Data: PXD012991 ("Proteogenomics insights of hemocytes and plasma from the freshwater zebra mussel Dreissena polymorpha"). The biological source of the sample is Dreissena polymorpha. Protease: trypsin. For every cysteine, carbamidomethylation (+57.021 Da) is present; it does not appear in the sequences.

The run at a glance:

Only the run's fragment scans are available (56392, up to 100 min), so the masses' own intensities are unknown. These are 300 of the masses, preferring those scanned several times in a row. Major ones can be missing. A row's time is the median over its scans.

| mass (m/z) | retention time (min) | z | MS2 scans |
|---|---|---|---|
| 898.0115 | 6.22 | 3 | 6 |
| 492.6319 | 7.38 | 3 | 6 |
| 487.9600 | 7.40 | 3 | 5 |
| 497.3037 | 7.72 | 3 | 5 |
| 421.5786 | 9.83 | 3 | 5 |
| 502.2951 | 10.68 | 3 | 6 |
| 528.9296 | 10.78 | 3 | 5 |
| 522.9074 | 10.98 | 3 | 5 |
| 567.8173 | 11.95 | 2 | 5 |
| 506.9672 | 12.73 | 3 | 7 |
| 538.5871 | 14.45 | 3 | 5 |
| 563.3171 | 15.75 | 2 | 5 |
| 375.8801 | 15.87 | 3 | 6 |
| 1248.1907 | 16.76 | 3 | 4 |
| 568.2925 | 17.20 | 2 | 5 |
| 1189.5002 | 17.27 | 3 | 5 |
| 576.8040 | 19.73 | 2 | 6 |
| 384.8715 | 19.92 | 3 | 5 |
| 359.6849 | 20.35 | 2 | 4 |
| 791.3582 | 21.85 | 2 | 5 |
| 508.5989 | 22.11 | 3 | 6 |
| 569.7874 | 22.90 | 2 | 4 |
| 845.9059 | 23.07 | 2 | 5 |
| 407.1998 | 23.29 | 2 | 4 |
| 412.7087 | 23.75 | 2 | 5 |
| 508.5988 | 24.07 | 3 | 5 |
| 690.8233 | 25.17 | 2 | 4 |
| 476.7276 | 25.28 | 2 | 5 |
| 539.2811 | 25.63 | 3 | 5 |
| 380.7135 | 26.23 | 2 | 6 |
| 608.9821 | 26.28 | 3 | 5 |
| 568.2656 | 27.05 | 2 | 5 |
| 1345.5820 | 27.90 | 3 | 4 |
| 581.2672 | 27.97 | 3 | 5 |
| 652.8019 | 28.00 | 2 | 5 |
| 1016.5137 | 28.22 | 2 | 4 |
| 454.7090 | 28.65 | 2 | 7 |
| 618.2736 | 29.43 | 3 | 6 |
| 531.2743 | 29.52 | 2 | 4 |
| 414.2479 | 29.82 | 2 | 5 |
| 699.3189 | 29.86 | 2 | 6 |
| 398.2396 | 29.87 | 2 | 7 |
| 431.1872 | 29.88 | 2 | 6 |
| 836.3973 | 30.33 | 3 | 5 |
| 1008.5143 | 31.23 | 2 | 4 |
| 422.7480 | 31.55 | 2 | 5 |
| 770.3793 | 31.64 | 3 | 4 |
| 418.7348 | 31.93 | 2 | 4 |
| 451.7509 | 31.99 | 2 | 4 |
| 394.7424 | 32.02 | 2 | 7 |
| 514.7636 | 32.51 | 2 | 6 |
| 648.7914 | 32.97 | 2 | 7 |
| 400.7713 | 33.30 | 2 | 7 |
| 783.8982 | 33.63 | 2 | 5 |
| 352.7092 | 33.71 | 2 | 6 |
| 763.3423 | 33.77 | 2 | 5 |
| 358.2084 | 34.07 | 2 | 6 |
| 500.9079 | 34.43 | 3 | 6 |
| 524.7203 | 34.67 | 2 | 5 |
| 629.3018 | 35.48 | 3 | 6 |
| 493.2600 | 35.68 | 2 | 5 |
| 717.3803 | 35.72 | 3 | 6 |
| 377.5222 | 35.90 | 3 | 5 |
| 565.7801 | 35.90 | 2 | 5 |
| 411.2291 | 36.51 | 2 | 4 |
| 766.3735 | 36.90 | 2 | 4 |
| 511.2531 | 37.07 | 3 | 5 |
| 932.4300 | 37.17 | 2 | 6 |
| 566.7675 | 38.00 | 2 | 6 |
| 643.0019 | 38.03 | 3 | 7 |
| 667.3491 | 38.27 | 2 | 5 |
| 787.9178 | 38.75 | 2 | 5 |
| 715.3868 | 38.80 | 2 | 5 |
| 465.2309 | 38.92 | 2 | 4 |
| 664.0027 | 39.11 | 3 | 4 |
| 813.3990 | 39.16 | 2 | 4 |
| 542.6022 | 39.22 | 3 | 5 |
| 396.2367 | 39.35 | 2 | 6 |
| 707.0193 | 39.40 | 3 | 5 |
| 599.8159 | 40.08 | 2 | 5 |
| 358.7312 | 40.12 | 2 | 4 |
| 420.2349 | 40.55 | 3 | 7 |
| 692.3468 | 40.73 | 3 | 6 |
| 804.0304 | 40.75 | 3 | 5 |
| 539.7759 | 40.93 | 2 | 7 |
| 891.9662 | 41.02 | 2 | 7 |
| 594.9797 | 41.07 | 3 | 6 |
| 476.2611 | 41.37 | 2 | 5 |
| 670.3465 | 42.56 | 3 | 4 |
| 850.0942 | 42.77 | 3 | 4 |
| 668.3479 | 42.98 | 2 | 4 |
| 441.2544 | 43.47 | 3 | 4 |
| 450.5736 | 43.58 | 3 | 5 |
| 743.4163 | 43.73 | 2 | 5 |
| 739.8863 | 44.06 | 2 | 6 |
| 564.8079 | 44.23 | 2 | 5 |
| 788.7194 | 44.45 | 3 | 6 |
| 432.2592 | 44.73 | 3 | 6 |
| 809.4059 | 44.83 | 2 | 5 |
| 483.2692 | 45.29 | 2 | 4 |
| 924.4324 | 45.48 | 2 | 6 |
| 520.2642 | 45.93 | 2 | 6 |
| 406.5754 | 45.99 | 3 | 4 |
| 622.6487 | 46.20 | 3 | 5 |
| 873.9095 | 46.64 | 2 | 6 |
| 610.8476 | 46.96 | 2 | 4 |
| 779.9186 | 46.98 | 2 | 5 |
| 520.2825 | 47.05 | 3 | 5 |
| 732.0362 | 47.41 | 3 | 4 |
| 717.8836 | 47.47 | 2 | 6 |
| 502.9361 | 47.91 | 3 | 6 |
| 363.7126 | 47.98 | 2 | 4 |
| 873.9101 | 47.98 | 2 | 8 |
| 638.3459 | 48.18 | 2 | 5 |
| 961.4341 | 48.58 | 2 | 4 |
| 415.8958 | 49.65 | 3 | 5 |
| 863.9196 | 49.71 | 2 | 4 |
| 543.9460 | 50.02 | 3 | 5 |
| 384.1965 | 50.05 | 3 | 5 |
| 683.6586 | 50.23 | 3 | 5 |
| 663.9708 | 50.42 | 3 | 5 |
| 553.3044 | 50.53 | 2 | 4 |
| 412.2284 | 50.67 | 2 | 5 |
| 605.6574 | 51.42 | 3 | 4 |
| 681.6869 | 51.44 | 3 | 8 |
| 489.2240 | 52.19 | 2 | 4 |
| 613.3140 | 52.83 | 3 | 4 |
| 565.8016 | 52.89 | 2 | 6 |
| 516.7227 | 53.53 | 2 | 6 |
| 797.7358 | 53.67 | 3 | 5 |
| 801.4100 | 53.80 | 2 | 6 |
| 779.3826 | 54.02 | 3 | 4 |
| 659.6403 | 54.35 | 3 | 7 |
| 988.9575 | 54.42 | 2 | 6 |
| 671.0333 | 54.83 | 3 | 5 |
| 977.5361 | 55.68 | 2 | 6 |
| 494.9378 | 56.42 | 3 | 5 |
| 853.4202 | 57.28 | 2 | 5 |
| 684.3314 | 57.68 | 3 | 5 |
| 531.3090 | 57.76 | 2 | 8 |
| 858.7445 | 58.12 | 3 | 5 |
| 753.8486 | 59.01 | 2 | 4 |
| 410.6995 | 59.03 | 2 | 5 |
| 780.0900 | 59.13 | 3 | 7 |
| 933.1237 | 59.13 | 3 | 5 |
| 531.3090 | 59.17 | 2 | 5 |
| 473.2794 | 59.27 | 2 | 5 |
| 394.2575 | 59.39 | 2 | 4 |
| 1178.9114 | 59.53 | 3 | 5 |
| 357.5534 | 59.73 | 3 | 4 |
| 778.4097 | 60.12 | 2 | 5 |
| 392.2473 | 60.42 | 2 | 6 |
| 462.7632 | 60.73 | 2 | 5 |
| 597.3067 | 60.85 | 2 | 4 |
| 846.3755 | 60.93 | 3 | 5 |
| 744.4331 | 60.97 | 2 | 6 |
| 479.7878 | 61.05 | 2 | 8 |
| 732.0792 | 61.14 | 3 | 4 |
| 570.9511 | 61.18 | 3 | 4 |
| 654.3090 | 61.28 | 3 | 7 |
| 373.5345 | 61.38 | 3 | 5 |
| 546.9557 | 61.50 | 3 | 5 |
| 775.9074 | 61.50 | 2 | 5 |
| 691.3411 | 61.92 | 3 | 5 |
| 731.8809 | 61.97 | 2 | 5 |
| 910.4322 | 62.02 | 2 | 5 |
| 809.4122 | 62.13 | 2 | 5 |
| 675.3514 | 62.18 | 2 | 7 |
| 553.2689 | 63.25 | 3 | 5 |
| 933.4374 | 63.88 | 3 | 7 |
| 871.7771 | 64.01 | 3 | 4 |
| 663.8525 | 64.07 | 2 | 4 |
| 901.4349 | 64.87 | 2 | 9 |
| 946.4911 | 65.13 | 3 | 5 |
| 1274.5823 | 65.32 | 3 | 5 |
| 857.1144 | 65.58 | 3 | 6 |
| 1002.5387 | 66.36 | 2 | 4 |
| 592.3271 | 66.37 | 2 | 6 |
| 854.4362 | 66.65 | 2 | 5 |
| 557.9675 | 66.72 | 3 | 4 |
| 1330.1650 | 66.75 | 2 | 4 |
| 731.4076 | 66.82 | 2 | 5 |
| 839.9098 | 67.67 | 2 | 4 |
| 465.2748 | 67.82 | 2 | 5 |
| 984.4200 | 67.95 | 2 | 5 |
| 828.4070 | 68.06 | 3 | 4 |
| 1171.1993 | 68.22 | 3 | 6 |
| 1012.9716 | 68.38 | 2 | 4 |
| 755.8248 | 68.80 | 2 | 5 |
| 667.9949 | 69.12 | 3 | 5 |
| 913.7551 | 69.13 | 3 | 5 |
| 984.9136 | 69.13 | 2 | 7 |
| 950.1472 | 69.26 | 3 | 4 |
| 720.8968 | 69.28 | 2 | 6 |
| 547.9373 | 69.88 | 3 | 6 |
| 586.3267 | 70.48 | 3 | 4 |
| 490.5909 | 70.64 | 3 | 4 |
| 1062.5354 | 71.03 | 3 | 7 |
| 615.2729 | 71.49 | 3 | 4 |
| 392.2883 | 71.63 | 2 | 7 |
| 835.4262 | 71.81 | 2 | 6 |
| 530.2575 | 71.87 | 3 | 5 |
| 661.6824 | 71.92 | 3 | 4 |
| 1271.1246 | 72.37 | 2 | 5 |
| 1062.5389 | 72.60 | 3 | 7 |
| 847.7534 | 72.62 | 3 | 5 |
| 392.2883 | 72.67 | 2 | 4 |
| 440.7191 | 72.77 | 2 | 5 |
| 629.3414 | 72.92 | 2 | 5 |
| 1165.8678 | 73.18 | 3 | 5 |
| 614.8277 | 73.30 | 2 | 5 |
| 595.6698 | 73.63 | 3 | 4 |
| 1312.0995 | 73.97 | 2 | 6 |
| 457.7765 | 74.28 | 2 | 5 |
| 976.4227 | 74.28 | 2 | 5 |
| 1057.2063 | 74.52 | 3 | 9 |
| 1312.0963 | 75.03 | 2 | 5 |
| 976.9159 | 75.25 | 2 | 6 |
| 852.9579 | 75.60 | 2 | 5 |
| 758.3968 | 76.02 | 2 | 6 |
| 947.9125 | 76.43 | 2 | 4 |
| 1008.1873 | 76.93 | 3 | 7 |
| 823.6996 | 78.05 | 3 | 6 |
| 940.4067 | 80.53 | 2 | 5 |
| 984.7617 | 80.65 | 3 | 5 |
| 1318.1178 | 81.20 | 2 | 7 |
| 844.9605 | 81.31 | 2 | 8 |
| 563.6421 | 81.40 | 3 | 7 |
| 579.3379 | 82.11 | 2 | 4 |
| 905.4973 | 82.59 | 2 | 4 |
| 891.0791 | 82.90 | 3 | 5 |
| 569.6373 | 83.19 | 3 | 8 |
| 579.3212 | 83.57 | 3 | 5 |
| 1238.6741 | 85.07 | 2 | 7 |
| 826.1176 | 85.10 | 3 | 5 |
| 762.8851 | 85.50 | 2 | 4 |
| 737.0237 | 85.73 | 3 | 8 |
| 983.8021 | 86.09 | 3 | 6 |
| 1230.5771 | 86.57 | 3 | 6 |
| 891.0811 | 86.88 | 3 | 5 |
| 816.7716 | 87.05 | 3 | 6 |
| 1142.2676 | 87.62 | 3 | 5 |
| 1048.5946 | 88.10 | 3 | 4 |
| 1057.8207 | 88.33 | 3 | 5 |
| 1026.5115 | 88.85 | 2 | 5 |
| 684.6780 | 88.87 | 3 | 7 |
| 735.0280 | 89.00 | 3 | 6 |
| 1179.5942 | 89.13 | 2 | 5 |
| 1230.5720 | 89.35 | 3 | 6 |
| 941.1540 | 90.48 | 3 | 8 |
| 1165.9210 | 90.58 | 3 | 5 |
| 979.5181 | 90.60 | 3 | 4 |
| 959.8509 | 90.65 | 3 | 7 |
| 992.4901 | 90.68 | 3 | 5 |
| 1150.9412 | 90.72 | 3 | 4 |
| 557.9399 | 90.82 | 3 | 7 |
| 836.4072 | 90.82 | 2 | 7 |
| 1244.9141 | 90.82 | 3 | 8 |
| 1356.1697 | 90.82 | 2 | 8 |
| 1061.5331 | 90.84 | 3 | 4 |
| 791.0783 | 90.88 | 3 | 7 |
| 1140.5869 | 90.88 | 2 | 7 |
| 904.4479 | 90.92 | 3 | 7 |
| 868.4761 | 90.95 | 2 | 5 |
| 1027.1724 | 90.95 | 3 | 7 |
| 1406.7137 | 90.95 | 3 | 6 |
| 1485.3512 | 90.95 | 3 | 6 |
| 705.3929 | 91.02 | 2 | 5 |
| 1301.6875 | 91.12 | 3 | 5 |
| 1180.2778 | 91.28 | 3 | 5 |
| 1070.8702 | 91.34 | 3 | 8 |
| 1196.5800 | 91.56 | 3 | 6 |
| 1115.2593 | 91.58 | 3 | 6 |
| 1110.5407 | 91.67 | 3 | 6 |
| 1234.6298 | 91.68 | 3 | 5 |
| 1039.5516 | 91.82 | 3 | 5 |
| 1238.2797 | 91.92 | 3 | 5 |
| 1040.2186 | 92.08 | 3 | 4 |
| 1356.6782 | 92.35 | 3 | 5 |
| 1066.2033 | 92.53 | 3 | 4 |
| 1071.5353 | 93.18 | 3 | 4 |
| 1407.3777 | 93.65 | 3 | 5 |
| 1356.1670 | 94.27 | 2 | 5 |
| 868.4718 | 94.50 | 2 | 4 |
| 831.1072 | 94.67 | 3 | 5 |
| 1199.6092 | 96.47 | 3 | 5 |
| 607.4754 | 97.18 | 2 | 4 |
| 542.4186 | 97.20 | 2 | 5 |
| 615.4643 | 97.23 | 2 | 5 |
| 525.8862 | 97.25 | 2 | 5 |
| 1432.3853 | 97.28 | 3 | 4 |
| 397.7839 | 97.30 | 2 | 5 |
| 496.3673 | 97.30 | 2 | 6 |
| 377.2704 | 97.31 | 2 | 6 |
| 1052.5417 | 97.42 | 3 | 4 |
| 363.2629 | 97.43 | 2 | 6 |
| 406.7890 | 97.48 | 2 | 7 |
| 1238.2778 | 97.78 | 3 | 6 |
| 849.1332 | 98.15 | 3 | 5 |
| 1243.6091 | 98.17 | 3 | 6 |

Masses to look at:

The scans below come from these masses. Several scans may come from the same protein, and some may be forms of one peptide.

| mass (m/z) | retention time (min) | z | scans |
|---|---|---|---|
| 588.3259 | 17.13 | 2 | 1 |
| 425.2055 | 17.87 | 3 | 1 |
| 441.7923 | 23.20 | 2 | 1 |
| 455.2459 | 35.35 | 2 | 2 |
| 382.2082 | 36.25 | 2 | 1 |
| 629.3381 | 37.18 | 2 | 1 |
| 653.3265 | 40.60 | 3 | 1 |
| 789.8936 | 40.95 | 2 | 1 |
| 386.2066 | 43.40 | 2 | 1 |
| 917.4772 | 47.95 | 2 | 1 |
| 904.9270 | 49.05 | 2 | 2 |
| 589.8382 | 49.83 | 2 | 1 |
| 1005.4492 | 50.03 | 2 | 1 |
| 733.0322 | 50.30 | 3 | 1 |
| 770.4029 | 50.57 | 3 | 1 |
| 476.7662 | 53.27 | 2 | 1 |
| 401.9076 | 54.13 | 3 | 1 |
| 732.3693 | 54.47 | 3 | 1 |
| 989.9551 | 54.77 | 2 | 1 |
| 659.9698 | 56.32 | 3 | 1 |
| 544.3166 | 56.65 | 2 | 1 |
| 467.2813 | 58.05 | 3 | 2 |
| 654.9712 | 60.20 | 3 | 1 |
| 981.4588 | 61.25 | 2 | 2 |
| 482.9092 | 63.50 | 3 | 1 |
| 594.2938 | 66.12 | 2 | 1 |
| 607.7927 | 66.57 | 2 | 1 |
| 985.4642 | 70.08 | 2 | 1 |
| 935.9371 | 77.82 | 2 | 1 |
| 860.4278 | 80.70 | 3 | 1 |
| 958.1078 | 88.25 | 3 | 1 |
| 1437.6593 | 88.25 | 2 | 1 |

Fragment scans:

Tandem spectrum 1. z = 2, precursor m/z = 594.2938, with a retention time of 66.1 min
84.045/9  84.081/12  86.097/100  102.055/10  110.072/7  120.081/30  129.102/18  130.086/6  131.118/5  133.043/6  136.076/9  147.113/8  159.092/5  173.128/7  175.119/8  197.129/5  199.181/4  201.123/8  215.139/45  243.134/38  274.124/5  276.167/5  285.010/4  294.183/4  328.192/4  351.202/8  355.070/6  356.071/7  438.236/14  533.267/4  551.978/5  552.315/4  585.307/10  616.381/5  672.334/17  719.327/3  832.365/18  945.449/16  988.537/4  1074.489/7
Interpreted peaks: y1 +K (147.113) | y2 +F (294.183) | y3 +G (351.202) | y4 +S (438.236) | y5 +F (585.307) | y6 +S (672.334) | y7 +C (832.365) | y8 +L (945.449) | y9 +E (1074.489) | b2 +IE (243.134) | y1-H2O (129.102) | y1-NH3 (130.086) | a2 (215.139) | int. LC (274.124) | immonium E-H2O (84.045) | immonium K-NH3 (84.081) | immonium L/I (86.097) | immonium E (102.055) | immonium F (120.081) | immonium C(cam) (133.043)
Best hit: IELCSFSGFK
Est. probability: 99%
Source protein: Large ribosomal subunit protein eL24 (DPMN_055315, A0A9D4CQJ4)

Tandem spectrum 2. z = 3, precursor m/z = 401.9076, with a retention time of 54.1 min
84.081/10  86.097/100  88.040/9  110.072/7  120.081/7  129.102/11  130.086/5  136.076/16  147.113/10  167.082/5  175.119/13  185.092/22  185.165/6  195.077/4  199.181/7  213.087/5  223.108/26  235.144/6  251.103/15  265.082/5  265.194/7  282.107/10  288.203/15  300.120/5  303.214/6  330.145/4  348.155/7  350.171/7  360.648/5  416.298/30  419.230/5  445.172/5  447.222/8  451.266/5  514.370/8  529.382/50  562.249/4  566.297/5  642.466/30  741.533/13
Interpreted peaks: y1 +K (147.113) | y3 +RL (416.298) | y4 +L (529.382) | y4++ (265.194) | y5 +I (642.466) | b4 (562.249) | y1-H2O (129.102) | y1-NH3 (130.086) | immonium K-NH3 (84.081) | immonium L/I (86.097) | immonium F (120.081)
Best hit: [Gln->pyro-Glu]-QFRM[Oxidation]ILRLK
Est. probability: 35%
Source protein: B box-type domain-containing protein (DPMN_102940, A0A9D4HDJ2), if the peptide is right

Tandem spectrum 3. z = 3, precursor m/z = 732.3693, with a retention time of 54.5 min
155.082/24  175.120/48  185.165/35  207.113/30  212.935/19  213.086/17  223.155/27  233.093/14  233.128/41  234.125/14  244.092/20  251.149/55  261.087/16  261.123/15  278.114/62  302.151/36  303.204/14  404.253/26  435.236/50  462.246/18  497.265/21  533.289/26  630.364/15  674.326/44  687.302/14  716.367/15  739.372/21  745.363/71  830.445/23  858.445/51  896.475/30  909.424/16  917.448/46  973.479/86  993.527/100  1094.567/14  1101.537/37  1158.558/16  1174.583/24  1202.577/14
Interpreted peaks: y3 +GVK (303.204) | y4 +T (404.253) | y5 +E (533.289) | y8 +YSL (896.475) | y9 +P (993.527) | y9++ (497.265) | y10 +T (1094.567) | b4 (462.246) | b6 +PD (674.326) | b7 +A (745.363) | b8 +I (858.445) | b9 +D (973.479) | b10 +Q (1101.537) | b11 +T (1202.577) | a2 (207.113) | a11 (1174.583) | int. PD (213.086) | int. PY-CO (233.128) | int. DQ (244.092) | int. PY (261.123)
Best hit: AYARPDAIDQTPYSLETGVK
Est. probability: 99%
Source protein: Aminopeptidase (DPMN_022999, A0A9D4LLF9)

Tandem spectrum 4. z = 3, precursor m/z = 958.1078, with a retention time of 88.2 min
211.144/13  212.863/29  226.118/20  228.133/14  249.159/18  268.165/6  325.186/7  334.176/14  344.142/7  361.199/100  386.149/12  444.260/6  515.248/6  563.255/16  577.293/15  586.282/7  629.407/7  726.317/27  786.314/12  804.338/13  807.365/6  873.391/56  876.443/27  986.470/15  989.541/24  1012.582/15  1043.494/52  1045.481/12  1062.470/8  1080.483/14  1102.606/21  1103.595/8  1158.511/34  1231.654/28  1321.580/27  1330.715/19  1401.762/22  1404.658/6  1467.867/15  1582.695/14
Interpreted peaks: y2 +WR (361.199) | y4 +SD (563.255) | y5 +Y (726.317) | y6 +F (873.391) | y7 +L (986.470) | y8 +G (1043.494) | y9 +D (1158.511) | y10 +Y (1321.580) | y13 +GGF (1582.695) | b9 (1080.483) | b13 (1404.658) | b9-H2O (1062.470) | a2 (249.159) | int. PL (211.144) | int. PQ (226.118) | int. LGG (228.133) | int. PLG (268.165) | int. PLGG (325.186) | int. PQC (386.149)
Best hit: LYPQCGPYTPLGGFYDGLFYSDWR
Est. probability: 90%
Source protein: a variant or close relative of Fibrinogen C-terminal domain-containing protein (DPMN_129886, A0A9D4H5L2)

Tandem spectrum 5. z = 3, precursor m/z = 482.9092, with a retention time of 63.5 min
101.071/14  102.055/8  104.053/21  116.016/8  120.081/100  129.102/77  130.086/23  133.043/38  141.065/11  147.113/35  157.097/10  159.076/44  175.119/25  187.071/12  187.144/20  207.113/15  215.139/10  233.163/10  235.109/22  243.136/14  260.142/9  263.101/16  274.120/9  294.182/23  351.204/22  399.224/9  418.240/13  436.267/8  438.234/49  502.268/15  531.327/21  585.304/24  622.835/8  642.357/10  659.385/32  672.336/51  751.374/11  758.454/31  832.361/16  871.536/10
Relative to scan 1, the neutral mass is about 259.13 Da heavier. The peaks in common include scan 1's y1, y2, y3, y4, y5, y6 and y7. Moved by the same mass: that scan's b2 to 502.268 (b4 here).
Interpreted peaks: y1 +K (147.113) | y2 +F (294.182) | y3 +G (351.204) | y4 +S (438.234) | y5 +F (585.304) | y6 +S (672.336) | y7 +C (832.361) | b2 +MK (260.142) | b4 +IE (502.268) | y1-H2O (129.102) | y1-NH3 (130.086) | int. SF-CO (207.113) | int. IE-CO (215.139) | int. SF (235.109) | int. IE (243.136) | int. LC (274.120) | immonium E (102.055) | immonium M (104.053) | immonium F (120.081) | immonium C(cam) (133.043)
Best hit: MKIELCSFSGFK
Est. probability: 99%
Source protein: Large ribosomal subunit protein eL24 (DPMN_055315, A0A9D4CQJ4)

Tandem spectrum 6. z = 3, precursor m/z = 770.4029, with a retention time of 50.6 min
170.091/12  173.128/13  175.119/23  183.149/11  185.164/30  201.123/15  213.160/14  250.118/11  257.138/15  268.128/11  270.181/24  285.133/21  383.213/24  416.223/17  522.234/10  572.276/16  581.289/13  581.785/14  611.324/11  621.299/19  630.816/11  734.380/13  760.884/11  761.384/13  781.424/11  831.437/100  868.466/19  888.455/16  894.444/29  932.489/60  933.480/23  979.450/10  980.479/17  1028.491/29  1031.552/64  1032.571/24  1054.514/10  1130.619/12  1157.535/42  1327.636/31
Interpreted peaks: y1 +R (175.119) | y4 +EMS (522.234) | y5 +V (621.299) | y6 +L (734.380) | y7 +P (831.437) | y7++ (416.223) | y8 +T (932.489) | y9 +V (1031.552) | y10 +V (1130.619) | b8 (894.444) | b11-H2O++ (581.289) | b11-NH3++ (581.785) | b12-H2O++ (630.816) | int. TV-CO (173.128) | int. TV (201.123)
Best hit: SKHQVENAPSTVVTPLVEMSR
Est. probability: 90%
Source protein: Uncharacterized protein (DPMN_154559, A0A9D4J5U4)
Probably mixed in: VIGIECSGIIDHAR (2+, m/z 770.40): b2 (213.160) | b3 (270.181) | y3 (383.213) | y5 (611.324) | y8 (868.466) | y9 (1028.491) | y10 (1157.535) | y12 (1327.636)

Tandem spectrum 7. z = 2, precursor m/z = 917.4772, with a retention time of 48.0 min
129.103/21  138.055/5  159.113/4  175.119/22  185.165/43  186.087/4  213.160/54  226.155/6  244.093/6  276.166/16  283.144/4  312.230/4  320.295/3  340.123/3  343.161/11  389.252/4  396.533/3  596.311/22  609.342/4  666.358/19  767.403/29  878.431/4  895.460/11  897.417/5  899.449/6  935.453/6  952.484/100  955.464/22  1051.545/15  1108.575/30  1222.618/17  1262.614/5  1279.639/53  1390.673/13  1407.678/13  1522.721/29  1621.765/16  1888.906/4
Interpreted peaks: y1 +R (175.119) | y2 +T (276.166) | y3 +I (389.252) | y5 +GY (609.342) | y6 +G (666.358) | y7 +T (767.403) | y8 +Q (895.460) | y9 +G (952.484) | y10 +V (1051.545) | y11 +G (1108.575) | y12 +N (1222.618) | y13 +G (1279.639) | y14 +Q (1407.678) | y15 +D (1522.721) | b2 +VI (213.160) | b3 +V (312.230) | y8-NH3 (878.431) | y9-NH3 (935.453) | y13-NH3 (1262.614) | y14-NH3 (1390.673) | a2 (185.165) | int. QG (186.087) | int. DQ (244.093) | int. VDQ (343.161)
Best hit: VIVDQGNGVGQTGGYITR
Est. probability: 99%
Source protein: Synaptosomal-associated protein (DPMN_102075, A0A9D4LK13)

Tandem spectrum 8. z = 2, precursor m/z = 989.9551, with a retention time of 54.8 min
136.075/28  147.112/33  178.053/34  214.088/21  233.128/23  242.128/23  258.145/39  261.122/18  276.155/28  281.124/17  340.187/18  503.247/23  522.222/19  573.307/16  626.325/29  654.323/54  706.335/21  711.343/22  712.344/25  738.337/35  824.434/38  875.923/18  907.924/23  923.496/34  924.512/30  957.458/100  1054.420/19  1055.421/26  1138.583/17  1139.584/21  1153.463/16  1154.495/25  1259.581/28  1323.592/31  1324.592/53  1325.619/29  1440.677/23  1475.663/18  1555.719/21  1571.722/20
Interpreted peaks: y1 +K (147.112) | y2 +E (276.155) | y12 (1475.663) | y12++ (738.337) | y15++ +PIE (907.924) | b2 +YP (261.122) | b4 +IE (503.247) | b8 (923.496) | b10 +TD (1139.584) | b12 +WD (1440.677) | b13 +D (1555.719) | y2-H2O (258.145) | b11-H2O++ (654.323) | a2 (233.128) | int. PIE (340.187) | immonium Y (136.075)
Best hit: YPIEHGIITDWDDM[Oxidation]EK at M+1
Est. probability: 85%
Other possibilities: YPIEHGIITDW[Oxidation]DDMEK at M+1 (prob. 15%)
Source protein: Actin (DPMN_090905, A0A9D4KZH5)

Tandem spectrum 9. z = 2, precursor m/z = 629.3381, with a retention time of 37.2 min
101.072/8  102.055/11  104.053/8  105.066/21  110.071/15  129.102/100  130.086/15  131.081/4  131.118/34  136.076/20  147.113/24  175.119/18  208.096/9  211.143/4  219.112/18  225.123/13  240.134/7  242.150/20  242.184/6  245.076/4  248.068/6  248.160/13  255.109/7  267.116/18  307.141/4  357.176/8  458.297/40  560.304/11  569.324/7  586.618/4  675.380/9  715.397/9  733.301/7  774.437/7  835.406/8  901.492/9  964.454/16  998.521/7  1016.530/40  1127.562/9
Interpreted peaks: y1 +K (147.113) | y2 +T (248.160) | y4 +PL (458.297) | y6 +QE (715.397) | y8 +SV (901.492) | y9 +D (1016.530) | b2 +LQ (242.150) | b3 +D (357.176) | y1-H2O (129.102) | y1-NH3 (130.086) | y5-H2O (569.324) | y9-H2O (998.521) | y10-NH3 (1127.562) | b2-NH3 (225.123) | immonium Q (101.072) | immonium E (102.055)
Best hit: LQDSVQEPLTK
Est. probability: 99%
Source protein: BAR domain-containing protein (DPMN_078121, A0A9D3YRW2)

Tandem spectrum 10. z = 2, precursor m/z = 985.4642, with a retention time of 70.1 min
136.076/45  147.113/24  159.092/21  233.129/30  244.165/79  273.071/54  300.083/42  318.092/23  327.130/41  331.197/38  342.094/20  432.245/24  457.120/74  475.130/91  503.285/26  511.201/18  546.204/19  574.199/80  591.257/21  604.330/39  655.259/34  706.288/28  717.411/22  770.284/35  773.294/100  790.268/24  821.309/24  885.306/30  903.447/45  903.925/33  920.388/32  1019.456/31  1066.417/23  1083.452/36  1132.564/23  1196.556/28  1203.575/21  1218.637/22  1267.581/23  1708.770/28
Interpreted peaks: y1 +K (147.113) | y2 +P (244.165) | y3 +S (331.197) | y4 +T (432.245) | y5 +A (503.285) | y6 +T (604.330) | y7 +L (717.411) | y11 (1218.637) | y16 (1708.770) | b10 (1066.417) | a2 (233.129) | int. PGGD (327.130) | immonium Y (136.076) | immonium W (159.092)
Best hit: YPGGDCTSDIWLTATSPK at M+1
Est. probability: 90%
Source protein: Methanethiol oxidase (DPMN_140321, A0A9D4GA85)

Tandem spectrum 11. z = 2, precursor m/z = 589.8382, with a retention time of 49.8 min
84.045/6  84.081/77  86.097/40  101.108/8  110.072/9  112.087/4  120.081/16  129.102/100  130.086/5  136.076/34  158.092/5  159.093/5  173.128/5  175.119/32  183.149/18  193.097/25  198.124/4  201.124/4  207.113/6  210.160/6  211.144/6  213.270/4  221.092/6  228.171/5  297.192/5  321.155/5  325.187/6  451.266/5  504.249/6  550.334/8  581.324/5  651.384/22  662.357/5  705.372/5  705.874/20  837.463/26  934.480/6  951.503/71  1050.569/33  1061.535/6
Interpreted peaks: y1 +R (175.119) | y3 +LY (451.266) | y4 +V (550.334) | y5 +T (651.384) | y6 +W (837.463) | y7 +N (951.503) | y8 +V (1050.569) | b2 +KV (228.171) | y1-NH3 (158.092) | y2-NH3 (321.155) | y7-NH3 (934.480) | b2-H2O (210.160) | b2-NH3 (211.144) | b3-NH3 (325.187) | a1 (101.108) | parent-NH3++ (581.324) | int. TV-CO (173.128) | int. TV (201.124) | immonium K-NH3 (84.081) | immonium L/I (86.097) | immonium R-NH3 (112.087) | immonium Y (136.076) | immonium W (159.093)
Best hit: KVNWTVLYR
Est. probability: 99%
Source protein: Large ribosomal subunit protein eL24 (DPMN_055315, A0A9D4CQJ4)

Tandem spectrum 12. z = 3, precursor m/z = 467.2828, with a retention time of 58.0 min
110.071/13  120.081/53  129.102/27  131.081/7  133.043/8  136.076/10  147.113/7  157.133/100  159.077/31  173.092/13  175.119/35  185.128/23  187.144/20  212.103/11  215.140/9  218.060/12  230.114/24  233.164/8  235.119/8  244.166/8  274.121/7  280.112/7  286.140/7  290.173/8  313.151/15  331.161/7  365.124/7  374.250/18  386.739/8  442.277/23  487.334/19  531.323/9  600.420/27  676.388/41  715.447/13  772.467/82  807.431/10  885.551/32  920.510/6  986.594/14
Interpreted peaks: y1 +R (175.119) | y3 +AK (374.250) | y4 +I (487.334) | y5 +I (600.420) | y6 +D (715.447) | y7 +G (772.467) | y7++ (386.739) | y8 +L (885.551) | y9 +T (986.594) | b2 +AI (185.128) | a2 (157.133) | int. TG-CO (131.081) | int. TG (159.077) | int. AT (173.092) | int. IT-CO (187.144) | int. TGA-H2O (212.103) | int. IT (215.140) | int. TGA (230.114) | int. LGD (286.140) | int. TGAT (331.161)
Best hit: AITGATLGDIIAKR
Est. probability: 99%
Source protein: Large ribosomal subunit protein eL24 (DPMN_055315, A0A9D4CQJ4)

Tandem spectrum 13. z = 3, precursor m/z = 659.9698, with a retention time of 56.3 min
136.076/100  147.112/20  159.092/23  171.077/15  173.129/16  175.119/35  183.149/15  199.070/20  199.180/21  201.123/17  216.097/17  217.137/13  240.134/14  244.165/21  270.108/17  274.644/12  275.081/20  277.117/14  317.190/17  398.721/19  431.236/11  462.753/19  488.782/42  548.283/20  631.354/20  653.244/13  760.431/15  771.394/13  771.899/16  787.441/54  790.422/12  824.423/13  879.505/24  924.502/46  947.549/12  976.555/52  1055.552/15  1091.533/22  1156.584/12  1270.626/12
Interpreted peaks: y1 +K (147.112) | y5 (653.244) | immonium Y (136.076) | immonium W (159.092)
Best hit: YPIEHGIITDWDDM[Oxidation]EK
Est. probability: 60%
Other possibilities: NGGSGGAGRSCGMMGGPRGVR (prob. 15%)
Source protein: Actin (DPMN_090905, A0A9D4KZH5), if the peptide is right

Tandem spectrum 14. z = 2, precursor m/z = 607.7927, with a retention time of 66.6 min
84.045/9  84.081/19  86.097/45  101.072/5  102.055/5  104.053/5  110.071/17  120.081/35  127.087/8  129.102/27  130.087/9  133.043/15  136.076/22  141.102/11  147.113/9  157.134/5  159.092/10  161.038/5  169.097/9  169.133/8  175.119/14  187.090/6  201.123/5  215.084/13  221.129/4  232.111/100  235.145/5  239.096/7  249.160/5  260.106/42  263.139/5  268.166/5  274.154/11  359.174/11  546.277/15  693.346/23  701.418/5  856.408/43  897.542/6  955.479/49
Interpreted peaks: y1 +R (175.119) | y4 +WQG (546.277) | y5 +F (693.346) | y6 +Y (856.408) | y7 +V (955.479) | b2 +CV (260.106) | b3 +V (359.174) | a1 (133.043) | a2 (232.111) | int. VY-CO (235.145) | int. VY (263.139) | immonium Q-NH3 (84.045) | immonium Q (101.072) | immonium F (120.081) | immonium Y (136.076) | immonium W (159.092)
Best hit: CVVYFWQGR
Est. probability: 99%
Source protein: Gelsolin-like domain-containing protein (DPMN_047657, A0A9D4D986)

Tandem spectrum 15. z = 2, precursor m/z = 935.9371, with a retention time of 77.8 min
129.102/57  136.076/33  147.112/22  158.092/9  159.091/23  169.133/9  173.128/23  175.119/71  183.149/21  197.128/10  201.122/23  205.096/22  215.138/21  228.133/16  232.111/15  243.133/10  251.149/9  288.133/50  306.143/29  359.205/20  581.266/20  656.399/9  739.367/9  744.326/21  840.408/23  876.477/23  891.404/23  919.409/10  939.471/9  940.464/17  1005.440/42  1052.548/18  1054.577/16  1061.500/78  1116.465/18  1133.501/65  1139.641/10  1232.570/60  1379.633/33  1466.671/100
Interpreted peaks: y1 +R (175.119) | y4 +NYE (581.266) | y5 +Y (744.326) | y6 +F (891.404) | y7 +N (1005.440) | y8 +Q (1133.501) | y9 +V (1232.570) | y10 +F (1379.633) | y11 +S (1466.671) | b2 +FG (205.096) | b3 +T (306.143) | y1-NH3 (158.092) | y8-NH3 (1116.465) | b3-H2O (288.133) | int. TV-CO (173.128) | int. TV (201.122) | int. VQ (228.133) | immonium Y (136.076)
Best hit: FGTVSFVQNFYNYER
Est. probability: 90%
Source protein: Fibrinogen C-terminal domain-containing protein (DPMN_129886, A0A9D4H5L2)

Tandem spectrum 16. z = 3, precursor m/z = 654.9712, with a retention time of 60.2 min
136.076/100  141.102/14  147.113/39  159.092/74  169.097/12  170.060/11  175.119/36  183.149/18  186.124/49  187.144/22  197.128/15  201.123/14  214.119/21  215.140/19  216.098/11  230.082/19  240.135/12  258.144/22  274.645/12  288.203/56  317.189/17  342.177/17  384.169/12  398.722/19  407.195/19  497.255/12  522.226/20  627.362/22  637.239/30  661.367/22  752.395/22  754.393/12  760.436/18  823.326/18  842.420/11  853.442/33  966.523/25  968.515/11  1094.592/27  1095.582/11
Interpreted peaks: y1 +K (147.113) | y3 +ME (407.195) | y4 +D (522.226) | y5 +D (637.239) | y6 +W (823.326) | y2-H2O (258.144) | immonium Y (136.076) | immonium W (159.092)
Best hit: YPIEHGIITDWDDMEK at M+1
Est. probability: 80%
Source protein: Actin (DPMN_090905, A0A9D4KZH5), if the peptide is right

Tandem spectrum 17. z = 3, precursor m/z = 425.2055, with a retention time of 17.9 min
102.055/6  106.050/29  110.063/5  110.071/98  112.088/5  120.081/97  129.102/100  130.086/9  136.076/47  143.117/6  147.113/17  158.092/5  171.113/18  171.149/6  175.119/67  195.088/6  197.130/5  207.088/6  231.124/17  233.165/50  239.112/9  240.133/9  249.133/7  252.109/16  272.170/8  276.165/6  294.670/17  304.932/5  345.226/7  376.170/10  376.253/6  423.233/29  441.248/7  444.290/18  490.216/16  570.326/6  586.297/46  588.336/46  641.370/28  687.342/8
Interpreted peaks: y1 +R (175.119) | y2 +T (276.165) | y3 +F (423.233) | y4 +Y (586.297) | y5 +T (687.342) | b2 +TH (239.112) | b3 +H (376.170) | b4 +N (490.216) | y1-NH3 (158.092) | int. HN (252.109) | immonium H (110.071) | immonium R-NH3 (112.088) | immonium F (120.081) | immonium Y (136.076)
Best hit: THHNPTYFTR
Est. probability: 99%
Source protein: 5'-nucleotidase domain-containing protein 3 (DPMN_136671, A0A9D4G415)

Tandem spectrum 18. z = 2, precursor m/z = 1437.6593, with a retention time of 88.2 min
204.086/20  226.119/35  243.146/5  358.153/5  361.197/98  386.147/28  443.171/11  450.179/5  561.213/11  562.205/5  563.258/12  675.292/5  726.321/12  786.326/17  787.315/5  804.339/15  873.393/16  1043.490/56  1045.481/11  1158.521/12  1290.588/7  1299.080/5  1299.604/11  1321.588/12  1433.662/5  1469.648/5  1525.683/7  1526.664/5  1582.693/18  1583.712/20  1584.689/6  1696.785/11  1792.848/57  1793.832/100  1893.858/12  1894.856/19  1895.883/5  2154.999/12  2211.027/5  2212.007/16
Interpreted peaks: y2 +WR (361.197) | y4 +SD (563.258) | y5 +Y (726.321) | y6 +F (873.393) | y8 +GL (1043.490) | y9 +D (1158.521) | y10 +Y (1321.588) | y12 +GF (1525.683) | y13 +G (1582.693) | y15 +PL (1792.848) | y16 +T (1893.858) | y19 +GPY (2211.027) | b15-H2O (1696.785) | int. PQ (226.119) | int. PQC (386.147) | int. PQCG (443.171) | y16 isotope (1894.856)
Best hit: LYPQCGPYTPLGGFYDGLFYSDWR at M+2
Est. probability: 90%
Other possibilities: LYPQ[Deamidated]CGPYTPLGGFYDGLFYSDWR at M+1 (prob. 10%)
Source protein: a variant or close relative of Fibrinogen C-terminal domain-containing protein (DPMN_129886, A0A9D4H5L2)

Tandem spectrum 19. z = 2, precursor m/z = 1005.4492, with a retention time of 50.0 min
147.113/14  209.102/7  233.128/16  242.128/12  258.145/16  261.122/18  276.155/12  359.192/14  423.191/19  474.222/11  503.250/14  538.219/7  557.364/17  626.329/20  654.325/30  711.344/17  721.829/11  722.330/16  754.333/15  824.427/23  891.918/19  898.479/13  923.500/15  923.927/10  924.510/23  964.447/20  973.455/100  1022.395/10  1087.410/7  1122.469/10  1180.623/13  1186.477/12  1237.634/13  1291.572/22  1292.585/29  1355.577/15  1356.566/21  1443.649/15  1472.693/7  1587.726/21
Interpreted peaks: y1 +K (147.113) | y2 +E (276.155) | y3 +M[Oxidation] (423.191) | y4 +D (538.219) | y8 (1087.410) | y12++ (754.333) | y15++ +PIE (923.927) | b2 +YP (261.122) | b4 +IE (503.250) | b8 (923.500) | b12 (1472.693) | b13 +D (1587.726) | y2-H2O (258.145) | y3-CH4SO (359.192) | y4-CH4SO (474.222) | y12-CH4SO (1443.649) | y15-CH4SO++ (891.918) | a2 (233.128)
Best hit: YPIEHGIITDW[Dioxidation]DDM[Oxidation]EK
Est. probability: 85%
Source protein: Actin (DPMN_090905, A0A9D4KZH5)

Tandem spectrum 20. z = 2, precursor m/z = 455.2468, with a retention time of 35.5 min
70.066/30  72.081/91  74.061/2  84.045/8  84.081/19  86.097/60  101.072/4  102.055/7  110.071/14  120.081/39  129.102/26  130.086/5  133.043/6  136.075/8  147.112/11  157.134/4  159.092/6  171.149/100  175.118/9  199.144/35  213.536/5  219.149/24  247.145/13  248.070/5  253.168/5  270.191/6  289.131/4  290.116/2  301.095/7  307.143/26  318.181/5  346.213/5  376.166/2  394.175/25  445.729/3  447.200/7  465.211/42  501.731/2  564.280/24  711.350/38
Interpreted peaks: y1 +K (147.112) | y2 +C (307.143) | y3 +S (394.175) | y4 +A (465.211) | y5 +V (564.280) | y6 +F (711.350) | b2 +VV (199.144) | b3 +F (346.213) | y1-H2O (129.102) | y1-NH3 (130.086) | y2-H2O (289.131) | y2-NH3 (290.116) | y3-H2O (376.166) | y4-H2O (447.200) | a2 (171.149) | int. VF-CO (219.149) | int. VF (247.145) | int. SC (248.070) | int. FVA (318.181) | immonium V (72.081) | immonium K-NH3 (84.081) | immonium F (120.081) | immonium C(cam) (133.043)
Best hit: VVFVASCK
Est. probability: 99%
Source protein: Uncharacterized protein (DPMN_154559, A0A9D4J5U4)

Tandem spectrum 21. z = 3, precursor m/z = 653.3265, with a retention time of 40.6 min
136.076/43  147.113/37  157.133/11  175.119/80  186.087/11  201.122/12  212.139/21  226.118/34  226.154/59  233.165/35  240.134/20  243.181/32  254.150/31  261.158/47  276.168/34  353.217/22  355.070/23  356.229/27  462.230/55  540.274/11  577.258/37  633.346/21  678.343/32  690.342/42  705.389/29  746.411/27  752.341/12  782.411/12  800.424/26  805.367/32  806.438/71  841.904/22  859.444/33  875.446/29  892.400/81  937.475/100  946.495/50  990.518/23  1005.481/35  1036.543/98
Interpreted peaks: -
Best hit: no confident match

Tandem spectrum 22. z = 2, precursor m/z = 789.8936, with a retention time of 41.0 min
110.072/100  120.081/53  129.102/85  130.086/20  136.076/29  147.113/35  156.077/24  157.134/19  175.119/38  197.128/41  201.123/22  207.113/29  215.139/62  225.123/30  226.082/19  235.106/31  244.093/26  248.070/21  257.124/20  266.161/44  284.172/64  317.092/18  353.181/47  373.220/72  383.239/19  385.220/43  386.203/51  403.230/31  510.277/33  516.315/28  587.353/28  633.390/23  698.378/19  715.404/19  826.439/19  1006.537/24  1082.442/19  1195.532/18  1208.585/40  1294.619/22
Interpreted peaks: y1 +K (147.113) | y3 +QQ (403.230) | y4 +I (516.315) | y5 +A (587.353) | y6 +Q (715.404) | y8 +YQ (1006.537) | y10 +SD (1208.585) | y1-H2O (129.102) | y1-NH3 (130.086) | y3-H2O (385.220) | y3-NH3 (386.203) | y6-NH3 (698.378) | y7-NH3 (826.439) | b2-H2O (225.123) | b3-H2O (353.181) | a2 (215.139) | immonium Y (136.076)
Best hit: ELQSDYQQAIQQK
Est. probability: 99%
Source protein: Uncharacterized protein (DPMN_087123, A0A9D4KTA5)

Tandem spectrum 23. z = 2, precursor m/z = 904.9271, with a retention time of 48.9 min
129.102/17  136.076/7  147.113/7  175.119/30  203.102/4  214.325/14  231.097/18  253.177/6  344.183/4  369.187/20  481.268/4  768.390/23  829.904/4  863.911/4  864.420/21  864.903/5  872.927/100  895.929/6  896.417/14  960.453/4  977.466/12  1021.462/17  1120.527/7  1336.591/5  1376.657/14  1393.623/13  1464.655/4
Interpreted peaks: y1 +R (175.119) | y8 (1021.462) | y9 +V (1120.527) | y11 +SE (1336.591) | y12 +G (1393.623) | y13 +A (1464.655) | b2 +TE (231.097) | b3 +L (344.183) | a2 (203.102)
Best hit: TELAGSEVAEEMEKER at M+1
Est. probability: 90%
Source protein: Uncharacterized protein (DPMN_087123, A0A9D4KTA5)

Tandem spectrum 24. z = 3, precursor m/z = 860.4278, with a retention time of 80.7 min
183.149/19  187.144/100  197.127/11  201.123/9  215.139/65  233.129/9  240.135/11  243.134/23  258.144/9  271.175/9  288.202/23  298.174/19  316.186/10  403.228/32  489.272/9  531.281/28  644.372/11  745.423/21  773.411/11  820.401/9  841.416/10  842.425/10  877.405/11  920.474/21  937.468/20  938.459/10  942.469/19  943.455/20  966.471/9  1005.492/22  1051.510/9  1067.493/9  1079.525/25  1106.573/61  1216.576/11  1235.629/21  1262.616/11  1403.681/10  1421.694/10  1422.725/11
Interpreted peaks: y4 (403.228) | y5 +Q (531.281) | y6 +L (644.372) | y7 +E (773.411) | y8 +F (920.474) | y9 +M (1051.510) | y13 (1422.725) | b2 +TL (215.139) | b3 +T (316.186) | b21++ (1216.576) | y2-NH3 (258.144) | b2-H2O (197.127) | b3-H2O (298.174) | b18-H2O++ (1079.525) | a2 (187.144) | int. EL (243.134)
Best hit: TLTLQWFEHSGVQMFELQGAQK at M+1
Est. probability: 60%
Other possibilities: TLTLQWFEHSGVQ[Deamidated]MFELQGAQK (prob. 15%); TLTLQ[Deamidated]WFEHSGVQMFELQGAQK (prob. 15%)
Source protein: Uncharacterized protein (DPMN_154559, A0A9D4J5U4)

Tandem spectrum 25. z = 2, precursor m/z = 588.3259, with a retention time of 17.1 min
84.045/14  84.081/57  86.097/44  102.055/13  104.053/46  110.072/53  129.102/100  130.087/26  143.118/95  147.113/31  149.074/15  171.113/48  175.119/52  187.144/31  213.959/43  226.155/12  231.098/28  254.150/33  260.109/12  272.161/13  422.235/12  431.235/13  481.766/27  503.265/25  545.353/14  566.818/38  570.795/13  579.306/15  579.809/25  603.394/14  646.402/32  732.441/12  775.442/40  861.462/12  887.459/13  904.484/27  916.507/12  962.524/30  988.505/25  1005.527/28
Interpreted peaks: y1 +R (175.119) | y4 +AK[Carbamyl]K (545.353) | y5 +T (646.402) | y6 +E (775.442) | y7 +E (904.484) | y8 +T (1005.527) | y8++ (503.265) | b2 +GL (171.113) | b3 +T (272.161) | y7-NH3 (887.459) | y8-NH3 (988.505) | b3-H2O (254.150) | a2 (143.118) | parent-NH3++ (579.809) | int. TE (231.098) | immonium E-H2O (84.045) | immonium K-NH3 (84.081) | immonium L/I (86.097) | immonium E (102.055)
Best hit: GLTEETAK[Carbamyl]KR
Est. probability: 50%
Other possibilities: GLTEETAKK[Carbamyl]R (prob. 40%)
Source protein: Large ribosomal subunit protein eL24 (DPMN_055315, A0A9D4CQJ4)

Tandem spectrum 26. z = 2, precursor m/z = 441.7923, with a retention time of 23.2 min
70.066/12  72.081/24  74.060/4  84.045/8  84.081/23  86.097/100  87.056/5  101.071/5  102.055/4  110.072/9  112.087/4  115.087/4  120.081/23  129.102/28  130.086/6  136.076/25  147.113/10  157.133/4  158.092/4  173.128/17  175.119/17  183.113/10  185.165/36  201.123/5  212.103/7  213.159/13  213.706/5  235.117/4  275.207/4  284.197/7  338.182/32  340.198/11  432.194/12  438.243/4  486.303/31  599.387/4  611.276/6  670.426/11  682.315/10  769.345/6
Interpreted peaks: y1 +K (147.113) | y2 +K (275.207) | y4 +PN (486.303) | y5 +I (599.387) | y6 +A (670.426) | b2 +VI (213.159) | b3 +A (284.197) | y1-H2O (129.102) | y1-NH3 (130.086) | a2 (185.165) | int. PN (212.103) | int. PNK (340.198) | immonium P (70.066) | immonium V (72.081) | immonium K-NH3 (84.081) | immonium L/I (86.097) | immonium N (87.056)
Best hit: VIAIPNKK
Est. probability: 99%
Source protein: Methanethiol oxidase (DPMN_140321, A0A9D4GA85)

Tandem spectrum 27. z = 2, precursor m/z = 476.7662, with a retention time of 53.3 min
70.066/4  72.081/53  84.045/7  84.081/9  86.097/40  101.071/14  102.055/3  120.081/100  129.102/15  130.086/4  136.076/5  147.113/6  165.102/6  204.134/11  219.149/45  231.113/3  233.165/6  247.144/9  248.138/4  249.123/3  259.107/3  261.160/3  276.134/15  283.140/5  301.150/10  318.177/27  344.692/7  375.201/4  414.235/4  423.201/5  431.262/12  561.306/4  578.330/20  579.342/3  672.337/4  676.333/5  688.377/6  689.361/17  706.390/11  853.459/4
Interpreted peaks: y1 +K (147.113) | y2 +G (204.134) | y3 +N (318.177) | y4 +I (431.262) | y5 +F (578.330) | y6 +Q (706.390) | y7 +F (853.459) | b2 +VF (247.144) | b3 +Q (375.201) | y1-H2O (129.102) | y1-NH3 (130.086) | y3-NH3 (301.150) | y4-NH3 (414.235) | y5-NH3 (561.306) | y6-NH3 (689.361) | a2 (219.149) | int. FI-CO (233.165) | int. FQ-CO (248.138) | int. FI (261.160) | int. FQ (276.134) | int. FQF (423.201) | immonium V (72.081) | immonium Q-NH3 (84.045) | immonium K-NH3 (84.081) | immonium L/I (86.097) | immonium Q (101.071) | immonium F (120.081)
Best hit: VFQFINGK
Est. probability: 99%
Source protein: Large ribosomal subunit protein eL24 (DPMN_055315, A0A9D4CQJ4)

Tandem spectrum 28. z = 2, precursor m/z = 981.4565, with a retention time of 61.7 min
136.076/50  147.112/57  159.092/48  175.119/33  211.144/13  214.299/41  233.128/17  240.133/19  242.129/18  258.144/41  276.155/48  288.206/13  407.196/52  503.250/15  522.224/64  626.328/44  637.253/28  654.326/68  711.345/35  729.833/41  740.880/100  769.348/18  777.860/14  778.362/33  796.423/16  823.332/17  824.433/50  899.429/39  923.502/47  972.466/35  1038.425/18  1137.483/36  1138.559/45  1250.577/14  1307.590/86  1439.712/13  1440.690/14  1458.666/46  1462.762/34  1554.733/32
Relative to scan 19, the neutral mass is about 47.99 Da lighter. The peaks in common include that scan's b4, b8, y1 and y2.
Interpreted peaks: y1 +K (147.112) | y2 +E (276.155) | y3 +M (407.196) | y4 +D (522.224) | y5 +D (637.253) | y6 +W (823.332) | b4 (503.250) | b8 (923.502) | b12 (1440.690) | b13++ +D (778.362) | y2-H2O (258.144) | b11-H2O++ (654.326) | b13-H2O++ (769.348) | a2 (233.128) | int. PI (211.144) | immonium Y (136.076) | immonium W (159.092)
Best hit: YPIEHGIITDWDDMEK
Est. probability: 99%
Source protein: Actin (DPMN_090905, A0A9D4KZH5)

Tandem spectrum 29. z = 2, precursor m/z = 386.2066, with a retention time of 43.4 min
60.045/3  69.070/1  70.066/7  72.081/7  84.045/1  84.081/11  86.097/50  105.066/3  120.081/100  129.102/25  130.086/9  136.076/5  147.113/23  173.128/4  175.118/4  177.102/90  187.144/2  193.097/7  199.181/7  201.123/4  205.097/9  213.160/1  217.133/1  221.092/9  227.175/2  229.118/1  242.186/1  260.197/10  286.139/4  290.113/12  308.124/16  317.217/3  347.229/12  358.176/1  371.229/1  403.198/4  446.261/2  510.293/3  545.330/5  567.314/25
Interpreted peaks: y1 +K (147.113) | y2 +L (260.197) | y3 +S (347.229) | y4 +Y (510.293) | y5 +G (567.314) | b2 +GF (205.097) | y1-H2O (129.102) | y1-NH3 (130.086) | y2-H2O (242.186) | a2 (177.102) | int. SL-CO (173.128) | int. GY-CO (193.097) | int. SL (201.123) | int. GY (221.092) | int. GYS-H2O (290.113) | int. GYS (308.124) | immonium S (60.045) | immonium K-NH3 (84.081) | immonium L/I (86.097) | immonium F (120.081) | immonium Y (136.076)
Best hit: GFGYSLK
Est. probability: 99%
Source protein: Fibrinogen C-terminal domain-containing protein (DPMN_129886, A0A9D4H5L2)

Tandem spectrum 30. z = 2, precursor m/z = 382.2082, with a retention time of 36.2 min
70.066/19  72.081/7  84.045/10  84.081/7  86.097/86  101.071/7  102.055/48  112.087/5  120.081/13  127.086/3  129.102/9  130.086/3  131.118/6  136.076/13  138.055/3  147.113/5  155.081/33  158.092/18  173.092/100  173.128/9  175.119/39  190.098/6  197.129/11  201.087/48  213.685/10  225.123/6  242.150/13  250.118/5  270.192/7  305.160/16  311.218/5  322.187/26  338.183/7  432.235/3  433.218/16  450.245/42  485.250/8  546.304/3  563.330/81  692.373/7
Interpreted peaks: -
Best hit: not identified

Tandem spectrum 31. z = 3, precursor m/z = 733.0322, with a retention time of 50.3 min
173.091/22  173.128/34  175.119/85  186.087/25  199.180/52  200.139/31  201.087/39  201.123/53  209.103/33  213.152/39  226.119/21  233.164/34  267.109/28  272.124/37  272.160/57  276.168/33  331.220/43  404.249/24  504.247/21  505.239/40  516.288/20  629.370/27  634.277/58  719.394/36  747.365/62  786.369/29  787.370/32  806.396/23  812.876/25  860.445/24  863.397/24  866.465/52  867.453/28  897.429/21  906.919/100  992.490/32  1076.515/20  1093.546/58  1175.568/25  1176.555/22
Interpreted peaks: y4 (404.249) | y7 +SID (719.394) | y8 +F (866.465) | b10-H2O (1175.568) | a2 (233.164)
Best hit: FLEHEHEVATHFSIDGSLK at M+1
Est. probability: 60%
Source protein: Uncharacterized protein (DPMN_154559, A0A9D4J5U4), if the peptide is right

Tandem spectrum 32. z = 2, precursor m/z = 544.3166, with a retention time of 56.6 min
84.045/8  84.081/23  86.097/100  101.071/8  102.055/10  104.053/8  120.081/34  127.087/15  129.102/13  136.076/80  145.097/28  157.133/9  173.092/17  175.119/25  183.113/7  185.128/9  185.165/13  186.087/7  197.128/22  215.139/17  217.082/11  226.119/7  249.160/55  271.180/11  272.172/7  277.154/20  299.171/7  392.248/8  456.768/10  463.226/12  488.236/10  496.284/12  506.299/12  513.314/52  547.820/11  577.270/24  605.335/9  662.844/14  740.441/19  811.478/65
Interpreted peaks: y1 +R (175.119) | y4 +PQI (513.314) | y6 +NI (740.441) | y7 +A (811.478) | b2 +YL (277.154) | y2-NH3 (271.180) | y4-NH3 (496.284) | a2 (249.160) | int. LA-CO (157.133) | int. LA (185.128) | int. AN (186.087) | int. PQ (226.119) | int. LAN (299.171) | immonium Q-NH3 (84.045) | immonium L/I (86.097) | immonium Q (101.071) | immonium Y (136.076)
Best hit: YLANIPQIR
Est. probability: 99%
Source protein: BAR domain-containing protein (DPMN_078121, A0A9D3YRW2)

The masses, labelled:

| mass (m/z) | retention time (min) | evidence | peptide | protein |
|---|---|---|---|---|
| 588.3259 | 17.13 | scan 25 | GLTEETAK[Carbamyl]KR (site uncertain) | Large ribosomal subunit protein eL24 (A0A9D4CQJ4) |
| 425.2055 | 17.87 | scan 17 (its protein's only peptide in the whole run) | THHNPTYFTR | 5'-nucleotidase domain-containing protein 3 (A0A9D4G415) (rests on one peptide) |
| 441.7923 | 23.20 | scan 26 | VIAIPNKK | Methanethiol oxidase (A0A9D4GA85) |
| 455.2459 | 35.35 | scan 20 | VVFVASCK | Uncharacterized protein (A0A9D4J5U4) |
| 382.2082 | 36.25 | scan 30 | unlabelled | - |
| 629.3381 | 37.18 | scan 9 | LQDSVQEPLTK | BAR domain-containing protein (A0A9D3YRW2) |
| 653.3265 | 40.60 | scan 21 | unlabelled | - |
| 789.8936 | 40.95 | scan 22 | ELQSDYQQAIQQK | Uncharacterized protein (A0A9D4KTA5) |
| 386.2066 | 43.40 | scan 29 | GFGYSLK | Fibrinogen C-terminal domain-containing protein (A0A9D4H5L2) |
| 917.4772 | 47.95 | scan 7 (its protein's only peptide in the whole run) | VIVDQGNGVGQTGGYITR | Synaptosomal-associated protein (A0A9D4LK13) (rests on one peptide) |
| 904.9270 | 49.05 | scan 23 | TELAGSEVAEEMEKER at M+1 | Uncharacterized protein (A0A9D4KTA5) |
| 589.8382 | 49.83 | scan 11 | KVNWTVLYR | Large ribosomal subunit protein eL24 (A0A9D4CQJ4) |
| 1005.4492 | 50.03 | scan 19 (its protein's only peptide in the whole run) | YPIEHGIITDW[Dioxidation]DDM[Oxidation]EK | Actin (A0A9D4KZH5) (rests on one peptide) |
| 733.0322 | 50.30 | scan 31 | FLEHEHEVATHFSIDGSLK at M+1 (uncertain) | Uncharacterized protein (A0A9D4J5U4), if the peptide is right |
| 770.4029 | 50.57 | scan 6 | SKHQVENAPSTVVTPLVEMSR | Uncharacterized protein (A0A9D4J5U4) |
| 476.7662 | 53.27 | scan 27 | VFQFINGK | Large ribosomal subunit protein eL24 (A0A9D4CQJ4) |
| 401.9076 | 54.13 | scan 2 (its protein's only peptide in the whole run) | [Gln->pyro-Glu]-QFRM[Oxidation]ILRLK (only a guess) | B box-type domain-containing protein (A0A9D4HDJ2), if the peptide is right (rests on one peptide) |
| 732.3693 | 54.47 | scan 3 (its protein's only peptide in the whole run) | AYARPDAIDQTPYSLETGVK | Aminopeptidase (A0A9D4LLF9) (rests on one peptide) |
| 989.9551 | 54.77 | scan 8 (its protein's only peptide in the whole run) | YPIEHGIITDWDDM[Oxidation]EK at M+1 (site uncertain) | Actin (A0A9D4KZH5) (rests on one peptide) |
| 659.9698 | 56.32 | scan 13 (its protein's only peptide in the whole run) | YPIEHGIITDWDDM[Oxidation]EK (uncertain) | Actin (A0A9D4KZH5), if the peptide is right (rests on one peptide) |
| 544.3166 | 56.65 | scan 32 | YLANIPQIR | BAR domain-containing protein (A0A9D3YRW2) |
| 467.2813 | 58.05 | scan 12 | AITGATLGDIIAKR | Large ribosomal subunit protein eL24 (A0A9D4CQJ4) |
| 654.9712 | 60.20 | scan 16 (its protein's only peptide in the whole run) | YPIEHGIITDWDDMEK at M+1 (uncertain) | Actin (A0A9D4KZH5), if the peptide is right (rests on one peptide) |
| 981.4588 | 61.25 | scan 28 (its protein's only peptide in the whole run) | YPIEHGIITDWDDMEK | Actin (A0A9D4KZH5) (rests on one peptide) |
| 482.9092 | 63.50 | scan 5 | MKIELCSFSGFK | Large ribosomal subunit protein eL24 (A0A9D4CQJ4) |
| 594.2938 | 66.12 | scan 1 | IELCSFSGFK | Large ribosomal subunit protein eL24 (A0A9D4CQJ4) |
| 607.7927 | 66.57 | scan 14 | CVVYFWQGR | Gelsolin-like domain-containing protein (A0A9D4D986) |
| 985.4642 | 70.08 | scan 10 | YPGGDCTSDIWLTATSPK at M+1 | Methanethiol oxidase (A0A9D4GA85) |
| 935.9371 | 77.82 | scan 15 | FGTVSFVQNFYNYER | Fibrinogen C-terminal domain-containing protein (A0A9D4H5L2) |
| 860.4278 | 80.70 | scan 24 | TLTLQWFEHSGVQMFELQGAQK at M+1 (uncertain) | Uncharacterized protein (A0A9D4J5U4) |
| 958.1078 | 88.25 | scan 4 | LYPQCGPYTPLGGFYDGLFYSDWR | a variant or close relative of Fibrinogen C-terminal domain-containing protein (A0A9D4H5L2) |
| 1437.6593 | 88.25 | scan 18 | LYPQCGPYTPLGGFYDGLFYSDWR at M+2 | a variant or close relative of Fibrinogen C-terminal domain-containing protein (A0A9D4H5L2) |

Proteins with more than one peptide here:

- Scans 1, 5, 11, 12, 25 and 27: 6 peptides of Large ribosomal subunit protein eL24 (DPMN_055315, A0A9D4CQJ4). These scans cover residues 1-12, 28-35, 48-56, 62-71 and 81-94 of its 154 residues.
- Scans 4, 15, 18 and 29: 3 peptides of Fibrinogen C-terminal domain-containing protein (DPMN_129886, A0A9D4H5L2) or of its close relatives.
- Scans 6, 20 and 24: 3 peptides of Uncharacterized protein (DPMN_154559, A0A9D4J5U4). These scans cover residues 87-108, 184-191 and 307-327 of its 370 residues. Scan 31 may belong here too.
- Scans 9 and 32: 2 peptides of BAR domain-containing protein (DPMN_078121, A0A9D3YRW2). These scans cover residues 113-132 of its 272 residues.
- Scans 10 and 26: 2 peptides of Methanethiol oxidase (DPMN_140321, A0A9D4GA85). These scans cover residues 289-296 and 460-477 of its 482 residues.
- Scans 22 and 23: 2 peptides of Uncharacterized protein (DPMN_087123, A0A9D4KTA5). These scans cover residues 175-190 and 550-562 of its 758 residues.